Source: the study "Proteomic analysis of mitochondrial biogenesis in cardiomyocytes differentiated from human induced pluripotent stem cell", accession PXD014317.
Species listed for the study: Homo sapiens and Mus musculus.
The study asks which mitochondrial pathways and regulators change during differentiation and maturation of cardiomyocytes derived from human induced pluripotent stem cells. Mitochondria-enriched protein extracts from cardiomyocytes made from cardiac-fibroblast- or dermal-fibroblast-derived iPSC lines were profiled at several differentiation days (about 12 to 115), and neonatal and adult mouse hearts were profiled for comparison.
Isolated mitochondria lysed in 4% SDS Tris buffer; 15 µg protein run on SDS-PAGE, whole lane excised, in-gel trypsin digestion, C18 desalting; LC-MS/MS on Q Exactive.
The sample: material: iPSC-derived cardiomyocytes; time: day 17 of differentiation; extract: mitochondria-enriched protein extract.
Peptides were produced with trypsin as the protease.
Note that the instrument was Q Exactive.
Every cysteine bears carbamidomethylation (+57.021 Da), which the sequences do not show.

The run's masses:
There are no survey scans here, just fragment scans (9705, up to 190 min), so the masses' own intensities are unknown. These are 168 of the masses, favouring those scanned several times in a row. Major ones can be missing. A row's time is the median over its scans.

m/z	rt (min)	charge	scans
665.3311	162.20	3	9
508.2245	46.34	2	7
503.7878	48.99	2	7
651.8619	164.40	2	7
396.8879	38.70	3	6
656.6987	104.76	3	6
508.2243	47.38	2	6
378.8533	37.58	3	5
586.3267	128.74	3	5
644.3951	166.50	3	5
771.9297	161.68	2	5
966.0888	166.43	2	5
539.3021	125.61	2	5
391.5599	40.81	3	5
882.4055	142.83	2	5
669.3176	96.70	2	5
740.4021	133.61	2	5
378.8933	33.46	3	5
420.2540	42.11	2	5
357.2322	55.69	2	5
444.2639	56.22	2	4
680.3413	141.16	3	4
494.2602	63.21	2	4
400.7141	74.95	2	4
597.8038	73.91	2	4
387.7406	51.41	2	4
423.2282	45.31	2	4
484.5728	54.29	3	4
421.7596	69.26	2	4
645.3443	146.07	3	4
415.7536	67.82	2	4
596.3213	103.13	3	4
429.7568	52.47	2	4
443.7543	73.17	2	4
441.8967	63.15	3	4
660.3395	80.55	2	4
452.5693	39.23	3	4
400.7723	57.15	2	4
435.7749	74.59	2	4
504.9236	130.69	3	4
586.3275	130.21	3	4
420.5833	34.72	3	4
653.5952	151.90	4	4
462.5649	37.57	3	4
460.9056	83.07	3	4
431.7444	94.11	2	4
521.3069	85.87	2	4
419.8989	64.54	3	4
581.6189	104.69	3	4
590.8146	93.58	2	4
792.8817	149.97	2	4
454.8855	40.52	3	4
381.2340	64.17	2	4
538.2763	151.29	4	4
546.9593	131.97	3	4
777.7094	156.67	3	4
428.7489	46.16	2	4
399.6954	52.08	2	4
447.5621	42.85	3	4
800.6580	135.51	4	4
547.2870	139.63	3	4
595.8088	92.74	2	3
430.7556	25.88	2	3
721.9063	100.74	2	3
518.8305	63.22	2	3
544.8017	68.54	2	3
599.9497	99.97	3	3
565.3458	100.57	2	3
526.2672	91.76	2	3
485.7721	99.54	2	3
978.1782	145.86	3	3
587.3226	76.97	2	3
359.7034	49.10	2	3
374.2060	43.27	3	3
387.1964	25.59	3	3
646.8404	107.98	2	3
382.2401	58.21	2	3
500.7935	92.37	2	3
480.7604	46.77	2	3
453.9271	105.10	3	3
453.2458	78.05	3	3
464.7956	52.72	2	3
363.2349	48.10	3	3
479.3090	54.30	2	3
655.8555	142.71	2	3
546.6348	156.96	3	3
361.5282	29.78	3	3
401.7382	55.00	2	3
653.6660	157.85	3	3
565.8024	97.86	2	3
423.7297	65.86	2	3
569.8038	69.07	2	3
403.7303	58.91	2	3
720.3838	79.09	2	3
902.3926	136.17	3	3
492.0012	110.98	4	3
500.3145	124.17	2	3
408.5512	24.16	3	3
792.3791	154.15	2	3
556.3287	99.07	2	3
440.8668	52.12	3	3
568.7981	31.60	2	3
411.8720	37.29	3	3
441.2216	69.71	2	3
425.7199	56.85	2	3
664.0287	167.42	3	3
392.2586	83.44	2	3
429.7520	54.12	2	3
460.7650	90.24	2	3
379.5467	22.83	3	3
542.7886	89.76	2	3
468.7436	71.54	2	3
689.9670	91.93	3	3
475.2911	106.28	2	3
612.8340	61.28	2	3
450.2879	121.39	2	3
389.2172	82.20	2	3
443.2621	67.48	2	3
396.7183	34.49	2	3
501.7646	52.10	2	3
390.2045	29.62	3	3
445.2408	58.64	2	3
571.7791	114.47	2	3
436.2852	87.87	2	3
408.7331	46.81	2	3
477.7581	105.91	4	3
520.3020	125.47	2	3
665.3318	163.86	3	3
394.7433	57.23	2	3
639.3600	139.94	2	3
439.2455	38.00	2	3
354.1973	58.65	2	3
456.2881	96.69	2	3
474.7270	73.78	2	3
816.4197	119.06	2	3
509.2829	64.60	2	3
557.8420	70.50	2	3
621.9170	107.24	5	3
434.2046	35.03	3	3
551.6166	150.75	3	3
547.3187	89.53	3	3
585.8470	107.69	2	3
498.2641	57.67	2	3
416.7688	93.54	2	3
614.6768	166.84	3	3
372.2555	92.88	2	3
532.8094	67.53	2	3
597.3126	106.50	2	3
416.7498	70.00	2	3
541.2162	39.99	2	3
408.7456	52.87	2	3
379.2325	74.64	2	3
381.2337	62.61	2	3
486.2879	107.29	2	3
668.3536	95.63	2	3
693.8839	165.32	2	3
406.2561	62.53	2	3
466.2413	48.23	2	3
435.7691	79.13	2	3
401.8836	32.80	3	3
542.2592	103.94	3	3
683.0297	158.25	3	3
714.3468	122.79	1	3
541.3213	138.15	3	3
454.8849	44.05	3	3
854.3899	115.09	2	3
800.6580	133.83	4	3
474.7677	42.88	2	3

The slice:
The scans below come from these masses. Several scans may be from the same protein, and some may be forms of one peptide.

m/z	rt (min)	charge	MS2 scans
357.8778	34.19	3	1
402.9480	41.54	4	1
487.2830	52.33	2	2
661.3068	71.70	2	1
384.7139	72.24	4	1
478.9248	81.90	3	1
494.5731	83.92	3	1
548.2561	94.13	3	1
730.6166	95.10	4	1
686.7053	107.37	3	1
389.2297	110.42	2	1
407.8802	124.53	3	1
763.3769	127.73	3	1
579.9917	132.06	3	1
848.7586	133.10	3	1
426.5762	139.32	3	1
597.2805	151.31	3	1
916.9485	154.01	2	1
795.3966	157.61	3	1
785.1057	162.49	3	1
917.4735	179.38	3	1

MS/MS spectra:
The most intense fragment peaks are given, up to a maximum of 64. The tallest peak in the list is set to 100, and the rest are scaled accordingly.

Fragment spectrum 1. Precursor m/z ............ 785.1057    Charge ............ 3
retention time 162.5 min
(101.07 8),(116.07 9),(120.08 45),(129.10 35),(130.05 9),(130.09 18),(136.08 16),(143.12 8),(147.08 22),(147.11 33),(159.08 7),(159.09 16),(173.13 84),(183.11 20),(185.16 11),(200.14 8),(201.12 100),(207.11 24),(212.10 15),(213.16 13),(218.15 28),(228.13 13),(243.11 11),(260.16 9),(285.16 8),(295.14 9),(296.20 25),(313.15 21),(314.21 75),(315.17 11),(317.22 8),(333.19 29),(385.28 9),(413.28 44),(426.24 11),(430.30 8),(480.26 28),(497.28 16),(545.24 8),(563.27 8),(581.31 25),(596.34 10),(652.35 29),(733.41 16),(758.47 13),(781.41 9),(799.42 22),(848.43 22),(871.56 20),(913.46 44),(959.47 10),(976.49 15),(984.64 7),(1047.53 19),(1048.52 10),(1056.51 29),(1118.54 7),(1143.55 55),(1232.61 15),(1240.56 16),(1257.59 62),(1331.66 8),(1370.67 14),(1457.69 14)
Likeliest peptide: SLLVIPNTLAVNAAQDSTDLVAK
Posterior probability: 0.99
Protein: T-complex protein 1 subunit alpha (TCP1, P17987)
Ions assigned: b2 at 201.12, a2 at 173.13, b3 at 314.21, b4 at 413.28, y1-18 at 129.10, y1 at 147.11, y2 at 218.15, b3-18 at 296.20, y8 at 848.43, internal-PNT at 313.15, b2-18 at 183.11, y10 at 1047.53, y1-17 at 130.09, y7 at 733.41, y12 at 1232.61, internal-PN at 212.10, y9 at 976.49, internal-LV at 213.16, internal-LV-28 at 185.16, internal-IPNT at 426.24, y9-17 at 959.47, internal-PNTLAV at 596.34, internal-PNT-18 at 295.14, a4 at 385.28, imm(Q) at 101.07, y3 at 317.22, y13 at 1331.66, y2-18 at 200.14, internal-AVN at 285.16, y4 at 430.30

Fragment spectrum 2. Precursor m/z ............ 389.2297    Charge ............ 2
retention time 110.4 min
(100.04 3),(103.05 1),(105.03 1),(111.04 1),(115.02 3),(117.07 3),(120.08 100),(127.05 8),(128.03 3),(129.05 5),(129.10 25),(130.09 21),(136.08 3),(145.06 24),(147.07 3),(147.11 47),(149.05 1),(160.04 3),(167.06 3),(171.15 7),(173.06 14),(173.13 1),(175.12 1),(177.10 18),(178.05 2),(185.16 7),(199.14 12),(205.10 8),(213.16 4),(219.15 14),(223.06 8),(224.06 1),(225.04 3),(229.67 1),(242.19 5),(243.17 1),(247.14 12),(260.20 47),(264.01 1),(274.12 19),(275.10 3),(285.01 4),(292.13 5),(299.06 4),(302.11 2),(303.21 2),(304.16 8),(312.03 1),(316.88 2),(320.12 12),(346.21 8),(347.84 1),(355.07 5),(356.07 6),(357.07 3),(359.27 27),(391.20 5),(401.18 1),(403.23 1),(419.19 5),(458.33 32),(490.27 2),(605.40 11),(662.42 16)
Likeliest peptide: no reliable match

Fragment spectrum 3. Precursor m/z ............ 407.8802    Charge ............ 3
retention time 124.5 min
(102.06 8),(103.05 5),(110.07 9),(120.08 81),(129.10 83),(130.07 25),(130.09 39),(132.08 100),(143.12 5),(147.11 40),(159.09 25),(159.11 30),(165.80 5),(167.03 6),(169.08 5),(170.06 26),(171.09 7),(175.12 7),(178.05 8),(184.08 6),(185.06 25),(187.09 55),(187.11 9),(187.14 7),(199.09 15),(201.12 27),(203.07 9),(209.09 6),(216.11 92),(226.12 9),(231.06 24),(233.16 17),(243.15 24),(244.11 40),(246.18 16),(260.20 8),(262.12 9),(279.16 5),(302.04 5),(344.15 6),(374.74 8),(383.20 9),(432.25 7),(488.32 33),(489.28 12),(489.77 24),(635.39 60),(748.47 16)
Likeliest peptide: GWDDLFNKVK
Posterior probability: 0.99
Protein: Cytoplasmic dynein 1 heavy chain 1 (DYNC1H1, Q14204)
Ions assigned: a2 at 216.11, y1-18 at 129.10, imm(F) at 120.08, y5 at 635.39, y1 at 147.11, b2 at 244.11, y1-17 at 130.09, y4 at 488.32, imm(W) at 159.09, internal-NK at 243.15, internal-DD at 231.06, y8^2 at 489.77, y6 at 748.47, y2 at 246.18, internal-FN at 262.12, internal-DD-28 at 203.07, y6^2 at 374.74, y7^2 at 432.25, internal-DDL at 344.15

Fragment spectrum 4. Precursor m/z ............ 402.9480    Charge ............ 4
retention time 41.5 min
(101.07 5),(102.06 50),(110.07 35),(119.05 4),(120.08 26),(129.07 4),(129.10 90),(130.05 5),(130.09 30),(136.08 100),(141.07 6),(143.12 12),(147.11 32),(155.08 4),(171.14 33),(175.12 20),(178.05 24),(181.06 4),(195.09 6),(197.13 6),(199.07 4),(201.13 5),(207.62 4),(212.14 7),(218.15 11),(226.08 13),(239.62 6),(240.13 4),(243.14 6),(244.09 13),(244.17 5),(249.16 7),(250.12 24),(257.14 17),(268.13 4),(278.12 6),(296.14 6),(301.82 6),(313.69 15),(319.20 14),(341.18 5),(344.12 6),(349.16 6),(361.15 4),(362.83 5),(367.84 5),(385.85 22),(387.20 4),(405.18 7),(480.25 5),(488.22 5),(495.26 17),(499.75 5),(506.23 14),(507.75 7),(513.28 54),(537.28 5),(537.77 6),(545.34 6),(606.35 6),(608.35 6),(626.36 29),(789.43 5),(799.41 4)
Likeliest peptide: M(+15.99)KETAENYLGHTAK
Posterior probability: 0.99
Protein: Stress-70 protein, mitochondrial (HSPA9, P38646)
Ions assigned: imm(Y) at 136.08, y1-18 at 129.10, y5 at 513.28, imm(E) at 102.06, imm(H) at 110.07, y1 at 147.11, y1-17 at 130.09, y6 at 626.36, internal-NY-28 at 250.12, y5^2 at 257.14, y5-18 at 495.26, y6^2 at 313.69, b4 at 506.23, y3 at 319.20, internal-EN at 244.09, internal-EN-18 at 226.08, y2 at 218.15, b3 at 405.18, b2-64 at 212.14, y9-18^2 at 507.75, internal-GH at 195.09, internal-GHT at 296.14, y6-18 at 608.35, internal-NY at 278.12, b3-64 at 341.18, b4-18 at 488.22, y7 at 789.43, y2-17 at 201.13

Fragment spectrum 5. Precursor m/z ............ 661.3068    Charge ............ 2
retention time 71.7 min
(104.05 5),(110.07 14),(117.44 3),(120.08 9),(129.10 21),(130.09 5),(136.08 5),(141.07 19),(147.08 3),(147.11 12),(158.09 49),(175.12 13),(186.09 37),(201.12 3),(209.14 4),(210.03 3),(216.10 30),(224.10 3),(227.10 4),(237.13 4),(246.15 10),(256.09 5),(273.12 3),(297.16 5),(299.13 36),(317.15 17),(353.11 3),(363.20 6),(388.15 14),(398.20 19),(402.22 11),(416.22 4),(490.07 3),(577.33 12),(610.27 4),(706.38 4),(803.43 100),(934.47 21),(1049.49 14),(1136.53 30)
Likeliest peptide: NASDMPETITSR
Posterior probability: 0.99
Protein: Signal peptide peptidase (HM13, Q8TCT9)
Ions assigned: y7 at 803.43, a2 at 158.09, b2 at 186.09, y10 at 1136.53, y8 at 934.47, b4 at 388.15, y9 at 1049.49, y1 at 175.12, y5 at 577.33, y7^2 at 402.22, y3 at 363.20, b3-17 at 256.09, imm(M) at 104.05, internal-PE at 227.10, y6 at 706.38, b3 at 273.12

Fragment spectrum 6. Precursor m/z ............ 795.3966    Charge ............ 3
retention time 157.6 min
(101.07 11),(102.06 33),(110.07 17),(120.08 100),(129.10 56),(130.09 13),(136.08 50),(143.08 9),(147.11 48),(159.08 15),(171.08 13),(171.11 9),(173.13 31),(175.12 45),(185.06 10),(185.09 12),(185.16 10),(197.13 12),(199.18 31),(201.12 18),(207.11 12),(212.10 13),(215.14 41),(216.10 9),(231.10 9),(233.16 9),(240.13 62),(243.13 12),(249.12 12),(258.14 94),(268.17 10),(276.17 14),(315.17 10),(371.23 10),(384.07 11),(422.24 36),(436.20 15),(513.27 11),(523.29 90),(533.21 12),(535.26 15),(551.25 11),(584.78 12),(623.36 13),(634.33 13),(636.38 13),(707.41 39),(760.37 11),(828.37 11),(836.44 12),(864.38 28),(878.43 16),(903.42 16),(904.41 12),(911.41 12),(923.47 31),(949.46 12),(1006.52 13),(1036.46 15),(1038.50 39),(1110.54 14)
Likeliest peptide: GSLLGCSIDITSAADSEAITFQK
Posterior probability: 0.99
Protein: Calpain-2 catalytic subunit (CAPN2, P17655)
Ions assigned: imm(F) at 120.08, b3 at 258.14, y4 at 523.29, b3-18 at 240.13, y1-18 at 129.10, y1 at 147.11, internal-IT at 215.14, y9 at 1038.50, y6 at 707.41, y3 at 422.24, imm(E) at 102.06, internal-SL-28 at 173.13, y8 at 923.47, internal-SL at 201.12, b9 at 903.42, internal-SA at 159.08, y5 at 636.38, y1-17 at 130.09, y7 at 836.44, internal-IT-18 at 197.13, internal-TF at 249.12, imm(Q) at 101.07, b4 at 371.23, internal-AA at 143.08, internal-LG at 171.11

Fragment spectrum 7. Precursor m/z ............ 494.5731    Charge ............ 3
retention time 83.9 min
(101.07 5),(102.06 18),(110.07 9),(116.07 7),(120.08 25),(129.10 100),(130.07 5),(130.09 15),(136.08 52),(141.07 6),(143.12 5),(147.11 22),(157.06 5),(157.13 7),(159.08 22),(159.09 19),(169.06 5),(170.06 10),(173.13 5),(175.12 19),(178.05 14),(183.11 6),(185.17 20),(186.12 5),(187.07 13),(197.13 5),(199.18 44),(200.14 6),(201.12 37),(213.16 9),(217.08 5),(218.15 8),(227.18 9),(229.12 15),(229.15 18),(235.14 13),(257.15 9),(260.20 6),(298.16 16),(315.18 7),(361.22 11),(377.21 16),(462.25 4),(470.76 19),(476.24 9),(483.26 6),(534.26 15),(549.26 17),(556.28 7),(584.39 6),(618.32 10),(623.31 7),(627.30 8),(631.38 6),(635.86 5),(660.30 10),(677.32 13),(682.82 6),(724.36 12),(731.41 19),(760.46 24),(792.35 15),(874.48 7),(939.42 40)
Likeliest peptide: VEWKFDQGDTTR
Posterior probability: 0.99
Protein: Junctional adhesion molecule A (F11R, Q9Y624)
Ions assigned: y8 at 939.42, a2 at 201.12, imm(F) at 120.08, y1 at 175.12, imm(W) at 159.09, imm(E) at 102.06, y5 at 549.26, y3 at 377.21, y9^2 at 534.26, y7 at 792.35, b2 at 229.12, y6 at 677.32, y6-17 at 660.30, y10^2 at 627.30, y11-18^2 at 682.82, imm(Q) at 101.07, internal-WKF at 462.25

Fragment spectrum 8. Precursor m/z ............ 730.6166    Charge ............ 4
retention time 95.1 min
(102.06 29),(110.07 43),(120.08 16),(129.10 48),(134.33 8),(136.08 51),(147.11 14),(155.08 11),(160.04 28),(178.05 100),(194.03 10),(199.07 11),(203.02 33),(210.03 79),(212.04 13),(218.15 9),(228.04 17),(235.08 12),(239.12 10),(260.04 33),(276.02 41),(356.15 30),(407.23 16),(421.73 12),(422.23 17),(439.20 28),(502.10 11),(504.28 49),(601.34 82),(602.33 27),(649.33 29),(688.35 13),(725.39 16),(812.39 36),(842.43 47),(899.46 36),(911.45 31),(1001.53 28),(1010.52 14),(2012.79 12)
Likeliest peptide: HTEAPLYVVDKPVPEESEGPGSPPPYK
Posterior probability: 0.99
Protein: Inactive tyrosine-protein kinase 7 (PTK7, Q13308)
Ions assigned: y5 at 601.34, imm(Y) at 136.08, y4 at 504.28, y1-18 at 129.10, y8 at 842.43, imm(H) at 110.07, b7 at 812.39, y9 at 899.46, b8 at 911.45, internal-PEE at 356.15, b6 at 649.33, imm(E) at 102.06, b4 at 439.20, y3 at 407.23, b13^2 at 725.39, b9 at 1010.52, y1 at 147.11, y8^2 at 421.73, internal-GP at 155.08, b2 at 239.12

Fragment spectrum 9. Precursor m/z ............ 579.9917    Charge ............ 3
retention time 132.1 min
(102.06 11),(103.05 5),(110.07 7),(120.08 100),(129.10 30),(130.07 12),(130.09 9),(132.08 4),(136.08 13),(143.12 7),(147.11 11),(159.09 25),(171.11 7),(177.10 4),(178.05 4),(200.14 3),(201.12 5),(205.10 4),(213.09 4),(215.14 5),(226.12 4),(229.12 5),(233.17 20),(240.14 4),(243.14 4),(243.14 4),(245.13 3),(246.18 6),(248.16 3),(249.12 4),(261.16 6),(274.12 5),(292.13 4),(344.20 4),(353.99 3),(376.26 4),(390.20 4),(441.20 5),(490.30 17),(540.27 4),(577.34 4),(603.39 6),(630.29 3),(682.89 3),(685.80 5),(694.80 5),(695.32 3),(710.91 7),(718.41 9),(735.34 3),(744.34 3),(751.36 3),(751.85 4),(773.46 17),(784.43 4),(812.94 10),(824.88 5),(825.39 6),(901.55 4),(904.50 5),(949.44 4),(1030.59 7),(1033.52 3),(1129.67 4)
Likeliest peptide: LGFGSFVEKPVSPFVK
Posterior probability: 0.99
Protein: Integrin beta-6 (ITGB6, P18564)
Ions assigned: imm(F) at 120.08, y1-18 at 129.10, y4 at 490.30, y7 at 773.46, y1 at 147.11, imm(E) at 102.06, y15^2 at 812.94, y1-17 at 130.09, a2 at 143.12, b2 at 171.11, y9 at 1030.59, y2 at 246.18, internal-FGS-18 at 274.12, internal-VE at 229.12, internal-VE-28 at 201.12, y8 at 901.55, internal-GF-28 at 177.10, y10 at 1129.67, internal-GF at 205.10, internal-FGS at 292.13, y14^2 at 784.43, internal-PFV at 344.20, internal-PF at 245.13

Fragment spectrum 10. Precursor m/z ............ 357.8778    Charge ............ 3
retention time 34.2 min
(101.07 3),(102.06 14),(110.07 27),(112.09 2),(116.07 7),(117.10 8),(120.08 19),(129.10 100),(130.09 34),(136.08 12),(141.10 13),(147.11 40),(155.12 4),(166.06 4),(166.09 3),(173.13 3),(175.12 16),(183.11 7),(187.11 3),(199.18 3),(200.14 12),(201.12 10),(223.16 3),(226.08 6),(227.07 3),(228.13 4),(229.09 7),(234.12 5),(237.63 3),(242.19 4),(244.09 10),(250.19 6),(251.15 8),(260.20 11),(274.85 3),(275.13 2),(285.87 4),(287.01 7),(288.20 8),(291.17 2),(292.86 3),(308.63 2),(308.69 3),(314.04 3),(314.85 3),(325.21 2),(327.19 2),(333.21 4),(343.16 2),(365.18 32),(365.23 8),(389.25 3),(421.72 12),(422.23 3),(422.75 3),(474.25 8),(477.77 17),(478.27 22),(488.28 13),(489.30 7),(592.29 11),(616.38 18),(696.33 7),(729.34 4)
Likeliest peptide: VQDIKNNLK
Posterior probability: 0.99
Protein: Guanine nucleotide-binding protein G(s) subunit alpha isoforms short (GNAS, P63092)
Ions assigned: y1-18 at 129.10, y1 at 147.11, y1-17 at 130.09, y8-17^2 at 478.27, y5 at 616.38, y8-18^2 at 477.77, y4 at 488.28, a2 at 200.14, y2 at 260.20, y6^2 at 365.23, y2-18 at 242.19, b2 at 228.13, y5^2 at 308.69, imm(Q) at 101.07, y7^2 at 422.75, b3 at 343.16

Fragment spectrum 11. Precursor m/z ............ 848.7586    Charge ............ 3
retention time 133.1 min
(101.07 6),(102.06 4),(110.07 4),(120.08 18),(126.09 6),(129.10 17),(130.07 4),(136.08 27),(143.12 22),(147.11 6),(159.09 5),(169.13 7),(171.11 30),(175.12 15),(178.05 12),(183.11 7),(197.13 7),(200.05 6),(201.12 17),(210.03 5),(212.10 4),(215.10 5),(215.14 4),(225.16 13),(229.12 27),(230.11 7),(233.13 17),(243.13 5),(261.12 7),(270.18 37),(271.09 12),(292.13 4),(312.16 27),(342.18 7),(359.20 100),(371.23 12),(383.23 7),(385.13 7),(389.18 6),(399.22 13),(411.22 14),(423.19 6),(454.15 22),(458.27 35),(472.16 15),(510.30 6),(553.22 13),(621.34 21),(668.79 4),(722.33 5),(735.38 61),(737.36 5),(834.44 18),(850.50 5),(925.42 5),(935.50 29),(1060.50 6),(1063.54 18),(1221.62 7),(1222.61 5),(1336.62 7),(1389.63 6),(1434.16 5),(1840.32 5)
Likeliest peptide: GLVEPVDVVDNADGTQTVNYVPSR
Posterior probability: 0.99
Protein: Filamin-A (FLNA, P21333)
Ions assigned: y3 at 359.20, y6 at 735.38, b3 at 270.18, y4 at 458.27, b2 at 171.11, y8 at 935.50, internal-PVD at 312.16, imm(Y) at 136.08, internal-VE at 229.12, a2 at 143.12, y5 at 621.34, y7 at 834.44, internal-TV at 201.12, y1 at 175.12, internal-PVDV at 411.22, b4 at 399.22, a4 at 371.23, internal-TV-18 at 183.11, internal-PV-28 at 169.13, internal-TQ at 230.11, internal-PV at 197.13, y11 at 1221.62, y3-17 at 342.18, internal-PVDVV at 510.30, imm(Q) at 101.07, internal-VD at 215.10, internal-TQ-18 at 212.10, imm(E) at 102.06

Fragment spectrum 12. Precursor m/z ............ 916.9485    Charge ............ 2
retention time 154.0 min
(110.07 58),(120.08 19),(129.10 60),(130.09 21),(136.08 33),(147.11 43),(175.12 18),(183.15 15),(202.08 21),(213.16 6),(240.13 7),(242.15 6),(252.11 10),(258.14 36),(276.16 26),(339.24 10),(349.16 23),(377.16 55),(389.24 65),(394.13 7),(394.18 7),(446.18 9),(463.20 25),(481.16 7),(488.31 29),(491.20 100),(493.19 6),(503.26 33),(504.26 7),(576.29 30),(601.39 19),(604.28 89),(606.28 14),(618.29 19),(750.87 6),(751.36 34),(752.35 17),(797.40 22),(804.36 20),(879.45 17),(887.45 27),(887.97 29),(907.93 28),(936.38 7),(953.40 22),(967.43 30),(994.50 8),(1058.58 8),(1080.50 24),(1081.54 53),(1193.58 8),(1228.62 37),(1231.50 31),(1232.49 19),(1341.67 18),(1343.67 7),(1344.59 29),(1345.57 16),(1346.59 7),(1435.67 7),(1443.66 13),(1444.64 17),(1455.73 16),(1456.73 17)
Likeliest peptide: RERYM(+15.99)DSYDIVLEK
Posterior probability: 0.90
Protein: 7-methylguanosine phosphate-specific 5'-nucleotidase (NT5C3B, Q969T7)
Ions assigned: y3 at 389.24, y1-18 at 129.10, y9 at 1081.54, y1 at 147.11, y2-18 at 258.14, imm(Y) at 136.08, y4 at 488.31, precursor-18^2 at 907.93, y2 at 276.16, y1-17 at 130.09, y5 at 601.39, b9 at 1232.49, b11 at 1444.64, b5 at 752.35, b10 at 1345.57, y10-17^2 at 606.28, internal-DSYD at 481.16

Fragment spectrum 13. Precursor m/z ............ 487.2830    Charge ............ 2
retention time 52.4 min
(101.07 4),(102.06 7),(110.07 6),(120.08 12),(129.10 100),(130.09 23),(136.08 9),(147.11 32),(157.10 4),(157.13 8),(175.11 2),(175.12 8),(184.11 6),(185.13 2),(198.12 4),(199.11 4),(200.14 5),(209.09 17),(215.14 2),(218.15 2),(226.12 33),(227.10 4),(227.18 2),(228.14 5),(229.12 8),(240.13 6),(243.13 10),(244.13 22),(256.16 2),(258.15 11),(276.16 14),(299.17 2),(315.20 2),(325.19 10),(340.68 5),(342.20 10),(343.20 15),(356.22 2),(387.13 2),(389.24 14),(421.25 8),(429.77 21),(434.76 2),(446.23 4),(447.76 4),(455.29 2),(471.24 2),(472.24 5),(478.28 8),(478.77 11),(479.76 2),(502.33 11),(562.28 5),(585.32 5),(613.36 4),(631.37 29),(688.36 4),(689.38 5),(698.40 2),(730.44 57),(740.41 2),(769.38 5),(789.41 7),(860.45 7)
Likeliest peptide: TLQEILEK
Posterior probability: 0.99
Protein: Coiled-coil domain-containing protein 171 (Ccdc171, E9Q1U1, Mus musculus)
Ions assigned: y1-18 at 129.10, y1 at 147.11, y5 at 631.37, y1-17 at 130.09, b3 at 343.20, y3 at 389.24, y2 at 276.16, y2-18 at 258.15, y4 at 502.33, precursor-17^2 at 478.77, b3-18 at 325.19, precursor-18^2 at 478.28, imm(E) at 102.06, b5 at 585.32, b4 at 472.24, y5-18 at 613.36, imm(Q) at 101.07, b2 at 215.14, b6 at 698.40, a3 at 315.20, internal-EIL at 356.22

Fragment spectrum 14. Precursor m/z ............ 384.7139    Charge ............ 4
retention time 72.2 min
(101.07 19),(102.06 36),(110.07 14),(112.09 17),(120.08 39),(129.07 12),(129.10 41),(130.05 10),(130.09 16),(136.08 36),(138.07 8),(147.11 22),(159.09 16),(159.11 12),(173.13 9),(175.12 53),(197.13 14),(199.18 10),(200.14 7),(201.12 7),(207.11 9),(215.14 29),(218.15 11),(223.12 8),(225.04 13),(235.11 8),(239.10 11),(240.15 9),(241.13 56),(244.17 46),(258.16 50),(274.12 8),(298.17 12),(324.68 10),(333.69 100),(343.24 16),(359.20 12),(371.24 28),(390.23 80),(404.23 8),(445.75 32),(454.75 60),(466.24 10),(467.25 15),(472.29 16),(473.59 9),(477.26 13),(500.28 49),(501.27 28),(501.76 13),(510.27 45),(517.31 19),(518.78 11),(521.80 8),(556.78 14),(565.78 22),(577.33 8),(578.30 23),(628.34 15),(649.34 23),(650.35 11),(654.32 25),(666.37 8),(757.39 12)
Likeliest peptide: TRLEQEIATYRR
Posterior probability: 0.99
Protein: Keratin, type I cytoskeletal 14 (KRT14, P02533) (or a close relative), a common contaminant
Ions assigned: y5^2 at 333.69, y6^2 at 390.23, y7^2 at 454.75, b2-17 at 241.13, y1 at 175.12, b2 at 258.16, b4 at 500.28, y8-17^2 at 510.27, imm(E) at 102.06, imm(Y) at 136.08, y7-18^2 at 445.75, b3 at 371.24, y4-17 at 578.30, y5-17 at 649.34, imm(Q) at 101.07, imm(R-17) at 112.09, a3 at 343.24, a4 at 472.29, b5 at 628.34, y3-17 at 477.26, y4^2 at 298.17, b6 at 757.39, y8^2 at 518.78, y5-18^2 at 324.68, b2-18 at 240.15, y5 at 666.37

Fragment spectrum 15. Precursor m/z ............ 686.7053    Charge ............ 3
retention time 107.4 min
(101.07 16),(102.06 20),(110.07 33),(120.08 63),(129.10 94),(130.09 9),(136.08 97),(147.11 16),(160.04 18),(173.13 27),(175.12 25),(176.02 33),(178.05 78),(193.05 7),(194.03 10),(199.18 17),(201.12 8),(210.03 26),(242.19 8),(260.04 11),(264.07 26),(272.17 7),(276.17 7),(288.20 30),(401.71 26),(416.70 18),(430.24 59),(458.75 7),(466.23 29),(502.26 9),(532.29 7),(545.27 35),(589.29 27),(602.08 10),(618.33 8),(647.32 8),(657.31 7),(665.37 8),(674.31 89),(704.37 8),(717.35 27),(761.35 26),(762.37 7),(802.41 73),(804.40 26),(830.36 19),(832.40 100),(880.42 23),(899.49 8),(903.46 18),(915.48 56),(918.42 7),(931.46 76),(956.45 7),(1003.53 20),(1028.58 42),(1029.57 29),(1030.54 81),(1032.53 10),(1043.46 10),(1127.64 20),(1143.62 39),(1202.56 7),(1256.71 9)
Likeliest peptide: QQITHLHERIRDNELR
Posterior probability: 0.40
Competing matches: IAALQAFADQLIAVDHYAK [0.10]
The fragments do not clearly separate these candidates.
Protein: Centrosomal protein of 85 kDa-like (CEP85L, Q5SZL2), if the peptide is right
Ions assigned for the leading candidate: y6 at 802.41, y7 at 915.48, b9 at 1143.62, imm(H) at 110.07, y2 at 288.20, y6^2 at 401.71, y1 at 175.12, imm(E) at 102.06, a1 at 101.07, b10 at 1256.71, b6-17 at 704.37

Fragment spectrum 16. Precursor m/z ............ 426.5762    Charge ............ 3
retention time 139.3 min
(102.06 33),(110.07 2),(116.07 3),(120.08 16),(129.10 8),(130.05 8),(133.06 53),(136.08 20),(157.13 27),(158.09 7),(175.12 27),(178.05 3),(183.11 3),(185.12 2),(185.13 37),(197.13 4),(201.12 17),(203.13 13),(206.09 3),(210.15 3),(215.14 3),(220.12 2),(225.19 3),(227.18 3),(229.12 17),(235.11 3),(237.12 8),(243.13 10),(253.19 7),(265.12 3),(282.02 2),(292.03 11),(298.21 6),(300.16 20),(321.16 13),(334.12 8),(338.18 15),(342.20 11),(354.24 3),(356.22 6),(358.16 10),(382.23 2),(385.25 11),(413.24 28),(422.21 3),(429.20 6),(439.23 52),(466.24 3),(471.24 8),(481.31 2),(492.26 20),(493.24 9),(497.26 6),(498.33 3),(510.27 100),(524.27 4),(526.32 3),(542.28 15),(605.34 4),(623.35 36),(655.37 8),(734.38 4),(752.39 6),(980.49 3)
Likeliest peptide: LALDIEIATYR
Posterior probability: 0.50
Competing matches: LALDLEIATYR [0.50]
Mass alone cannot separate the I and L versions.
Protein: Keratin, type II cytoskeletal 1 (KRT1, P04264) (or a close relative), a common contaminant
Ions assigned for the leading candidate: y4 at 510.27, y3 at 439.23, b2 at 185.13, y5 at 623.35, imm(E) at 102.06, b4 at 413.24, y1 at 175.12, a2 at 157.13, imm(Y) at 136.08, y4-18 at 492.26, internal-ALD at 300.16, internal-LD at 229.12, internal-LD-28 at 201.12, y2 at 338.18, y2-17 at 321.16, internal-LDI at 342.20, internal-IE at 243.13, internal-DIE at 358.16, y4-17 at 493.24, internal-LDIE at 471.24, b6 at 655.37, internal-TY-28 at 237.12, y1-17 at 158.09, b3 at 298.21, internal-IEI at 356.22, y6 at 752.39, y6-18 at 734.38, y5-18 at 605.34, b5 at 526.32, y3-17 at 422.21, a5 at 498.33, internal-IE-28 at 215.14, internal-TY at 265.12, y3^2 at 220.12

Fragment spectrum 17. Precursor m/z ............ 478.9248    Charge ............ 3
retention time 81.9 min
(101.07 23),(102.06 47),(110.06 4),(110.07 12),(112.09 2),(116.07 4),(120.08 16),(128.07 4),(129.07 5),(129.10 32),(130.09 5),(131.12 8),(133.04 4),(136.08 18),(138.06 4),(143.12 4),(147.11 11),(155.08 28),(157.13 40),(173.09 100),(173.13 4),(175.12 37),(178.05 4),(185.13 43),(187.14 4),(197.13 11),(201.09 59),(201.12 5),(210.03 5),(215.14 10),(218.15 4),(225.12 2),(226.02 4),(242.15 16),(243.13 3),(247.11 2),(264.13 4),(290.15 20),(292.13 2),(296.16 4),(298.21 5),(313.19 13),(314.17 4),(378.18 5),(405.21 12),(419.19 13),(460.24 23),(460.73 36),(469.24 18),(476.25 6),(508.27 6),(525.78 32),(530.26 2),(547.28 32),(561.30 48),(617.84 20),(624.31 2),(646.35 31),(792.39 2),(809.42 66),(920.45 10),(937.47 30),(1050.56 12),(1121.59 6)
Likeliest peptide: EALASHLRSSAHR
Posterior probability: 0.90
Protein: Zinc finger homeobox protein 2 (ZFHX2, Q9C0A1)
Ions assigned: a2 at 173.09, b2 at 201.09, y10^2 at 561.30, a1 at 102.06, y1 at 175.12, y9^2 at 525.78, y11^2 at 617.84, y9 at 1050.56, imm(H) at 110.07, y10 at 1121.59, b3 at 314.17, b3-18 at 296.16, imm(R-17) at 112.09

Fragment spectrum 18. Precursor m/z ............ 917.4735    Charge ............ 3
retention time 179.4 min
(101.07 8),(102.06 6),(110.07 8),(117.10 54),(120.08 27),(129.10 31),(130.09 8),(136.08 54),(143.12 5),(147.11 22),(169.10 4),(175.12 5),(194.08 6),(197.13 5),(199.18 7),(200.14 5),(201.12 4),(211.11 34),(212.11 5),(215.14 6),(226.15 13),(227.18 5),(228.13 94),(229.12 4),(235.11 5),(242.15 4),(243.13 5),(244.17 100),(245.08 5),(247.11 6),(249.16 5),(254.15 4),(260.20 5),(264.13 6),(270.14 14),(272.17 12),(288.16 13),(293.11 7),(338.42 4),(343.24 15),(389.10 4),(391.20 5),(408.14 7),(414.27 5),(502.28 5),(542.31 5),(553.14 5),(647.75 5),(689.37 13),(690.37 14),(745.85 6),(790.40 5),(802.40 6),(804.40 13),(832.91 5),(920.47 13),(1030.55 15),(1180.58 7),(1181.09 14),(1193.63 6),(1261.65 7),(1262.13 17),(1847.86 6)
Likeliest peptide: VQYTAYEEGVHLVEVLYDEVAVPK
Posterior probability: 0.90
Protein: Filamin-C (FLNC, Q14315)
Ions assigned: y2 at 244.17, b2 at 228.13, imm(Y) at 136.08, b2-17 at 211.11, y1-18 at 129.10, y1 at 147.11, y22^2 at 1262.13, y3 at 343.24, y2-18 at 226.15, y8 at 920.47, y1-17 at 130.09, imm(Q) at 101.07, imm(H) at 110.07, internal-YDE at 408.14, y11 at 1261.65, internal-YE at 293.11, imm(E) at 102.06, y4 at 414.27, internal-DE at 245.08, a2 at 200.14, internal-VP at 197.13, b3 at 391.20, internal-AY at 235.11, internal-VE at 229.12, internal-VE-28 at 201.12

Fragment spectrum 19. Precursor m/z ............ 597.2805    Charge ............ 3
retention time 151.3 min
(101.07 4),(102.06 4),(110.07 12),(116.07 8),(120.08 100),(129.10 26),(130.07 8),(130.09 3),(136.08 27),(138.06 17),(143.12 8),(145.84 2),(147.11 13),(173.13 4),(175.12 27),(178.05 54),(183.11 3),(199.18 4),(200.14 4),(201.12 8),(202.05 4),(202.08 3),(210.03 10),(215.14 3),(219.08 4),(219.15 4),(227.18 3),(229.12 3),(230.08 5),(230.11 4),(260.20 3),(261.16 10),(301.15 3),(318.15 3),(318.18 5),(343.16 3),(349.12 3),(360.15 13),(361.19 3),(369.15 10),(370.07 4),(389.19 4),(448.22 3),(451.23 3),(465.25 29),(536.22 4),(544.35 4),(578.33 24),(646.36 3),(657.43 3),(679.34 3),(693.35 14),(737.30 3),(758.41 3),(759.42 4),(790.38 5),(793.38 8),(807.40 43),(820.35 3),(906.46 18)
Likeliest peptide: AM(+15.99)GIM(+15.99)NSFLNDIFER
Posterior probability: 0.99
Protein: Putative histone H2B type 2-C (H2BC20P, Q6DN03) (or a close relative)
Ions assigned: imm(F) at 120.08, y1 at 175.12, y7 at 906.46, y6 at 793.38, b5 at 536.22, b2 at 219.08, imm(E) at 102.06, b4 at 389.19, y3 at 451.23, y5 at 679.34, internal-M(+15.99)GI at 318.15, b7 at 737.30, internal-LND at 343.16, internal-M(+15.99)NS at 349.12, a4 at 361.19

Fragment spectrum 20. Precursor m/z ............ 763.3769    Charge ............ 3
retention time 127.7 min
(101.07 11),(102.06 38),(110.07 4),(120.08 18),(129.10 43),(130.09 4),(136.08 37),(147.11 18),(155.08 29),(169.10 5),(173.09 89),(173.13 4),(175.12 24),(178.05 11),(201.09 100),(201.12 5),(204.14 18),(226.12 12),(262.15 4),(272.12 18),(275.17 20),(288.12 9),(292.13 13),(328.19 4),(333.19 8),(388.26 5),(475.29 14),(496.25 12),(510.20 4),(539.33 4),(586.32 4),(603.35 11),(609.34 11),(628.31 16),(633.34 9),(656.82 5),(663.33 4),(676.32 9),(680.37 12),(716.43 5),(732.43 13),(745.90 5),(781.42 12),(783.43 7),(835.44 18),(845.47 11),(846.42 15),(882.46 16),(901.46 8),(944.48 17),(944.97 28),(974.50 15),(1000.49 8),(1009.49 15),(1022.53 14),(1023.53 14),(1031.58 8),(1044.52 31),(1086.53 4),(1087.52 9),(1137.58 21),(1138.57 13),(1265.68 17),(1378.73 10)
Likeliest peptide: AEAESMYQIKYEELQSLAGK
Posterior probability: 0.99
Protein: Keratin, type II cytoskeletal 8 (KRT8, P05787) (or a close relative)
Ions assigned: b2 at 201.09, a2 at 173.09, y1-18 at 129.10, imm(E) at 102.06, imm(Y) at 136.08, y18^2 at 1044.52, y10 at 1137.58, y3 at 275.17, y14^2 at 835.44, y2 at 204.14, b3 at 272.12, y1 at 147.11, y16^2 at 944.48, y11 at 1265.68, y5 at 475.29, internal-YQ at 292.13, imm(Q) at 101.07, y8 at 845.47, y6 at 603.35, y11^2 at 633.34, internal-AES at 288.12, y17-17^2 at 1000.49, y4 at 388.26, internal-SL at 201.12, y7 at 716.43, internal-SMYQ at 510.20, internal-SL-28 at 173.13, y6-17 at 586.32, y1-17 at 130.09

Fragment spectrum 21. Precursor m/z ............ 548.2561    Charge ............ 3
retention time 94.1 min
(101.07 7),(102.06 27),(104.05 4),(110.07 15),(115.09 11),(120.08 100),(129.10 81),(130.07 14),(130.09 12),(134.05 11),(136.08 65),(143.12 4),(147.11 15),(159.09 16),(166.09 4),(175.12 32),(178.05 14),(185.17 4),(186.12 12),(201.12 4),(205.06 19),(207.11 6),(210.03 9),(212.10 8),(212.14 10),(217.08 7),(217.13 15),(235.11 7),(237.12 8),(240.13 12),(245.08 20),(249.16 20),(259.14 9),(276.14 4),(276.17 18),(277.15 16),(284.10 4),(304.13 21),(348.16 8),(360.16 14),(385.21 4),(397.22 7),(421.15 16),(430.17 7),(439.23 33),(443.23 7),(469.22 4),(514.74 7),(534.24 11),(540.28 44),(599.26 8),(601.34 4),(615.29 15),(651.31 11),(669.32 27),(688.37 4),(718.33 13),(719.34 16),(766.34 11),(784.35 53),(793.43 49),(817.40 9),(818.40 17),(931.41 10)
Likeliest peptide: GKWNEPFDETYTR
Posterior probability: 0.99
Protein: Serpin B9 (SERPINB9, P50453)
Ions assigned: imm(F) at 120.08, imm(Y) at 136.08, y6 at 784.35, y4 at 540.28, y3 at 439.23, y1 at 175.12, y5 at 669.32, imm(E) at 102.06, internal-DE at 245.08, y2 at 276.17, imm(W) at 159.09, b5 at 615.29, internal-PFD at 360.16, b2 at 186.12, y6-18 at 766.34, y5-18 at 651.31, y7 at 931.41, y2-17 at 259.14, b6-17^2 at 348.16, internal-DE-28 at 217.08, internal-WNE at 430.17, y8^2 at 514.74, b4-17 at 469.22

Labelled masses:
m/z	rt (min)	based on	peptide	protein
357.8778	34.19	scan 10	VQDIKNNLK	GNAS
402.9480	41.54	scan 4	M(+15.99)KETAENYLGHTAK	HSPA9
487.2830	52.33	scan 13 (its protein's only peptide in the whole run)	TLQEILEK	Ccdc171 (rests on one peptide)
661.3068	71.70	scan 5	NASDMPETITSR	HM13
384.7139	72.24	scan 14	TRLEQEIATYRR	KRT14 (or a close relative), a contaminant
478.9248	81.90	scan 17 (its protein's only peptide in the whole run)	EALASHLRSSAHR	ZFHX2 (rests on one peptide)
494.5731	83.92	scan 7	VEWKFDQGDTTR	F11R
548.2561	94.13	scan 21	GKWNEPFDETYTR	SERPINB9
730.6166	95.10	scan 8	HTEAPLYVVDKPVPEESEGPGSPPPYK	PTK7
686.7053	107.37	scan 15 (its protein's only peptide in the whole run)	QQITHLHERIRDNELR (only a guess)	CEP85L, if the peptide is right (rests on one peptide)
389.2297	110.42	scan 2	unlabelled	-
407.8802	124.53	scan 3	GWDDLFNKVK	DYNC1H1
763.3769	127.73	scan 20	AEAESMYQIKYEELQSLAGK	KRT8 (or a close relative)
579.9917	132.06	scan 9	LGFGSFVEKPVSPFVK	ITGB6
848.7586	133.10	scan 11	GLVEPVDVVDNADGTQTVNYVPSR	FLNA
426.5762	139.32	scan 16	LALDIEIATYR (I or L uncertain)	KRT1 (or a close relative), a contaminant
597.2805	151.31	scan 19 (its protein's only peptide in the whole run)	AM(+15.99)GIM(+15.99)NSFLNDIFER	H2BC20P (or a close relative) (rests on one peptide)
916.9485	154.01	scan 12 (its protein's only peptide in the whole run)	RERYM(+15.99)DSYDIVLEK	NT5C3B (rests on one peptide)
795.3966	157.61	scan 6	GSLLGCSIDITSAADSEAITFQK	CAPN2
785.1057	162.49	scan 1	SLLVIPNTLAVNAAQDSTDLVAK	TCP1
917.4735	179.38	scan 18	VQYTAYEEGVHLVEVLYDEVAVPK	FLNC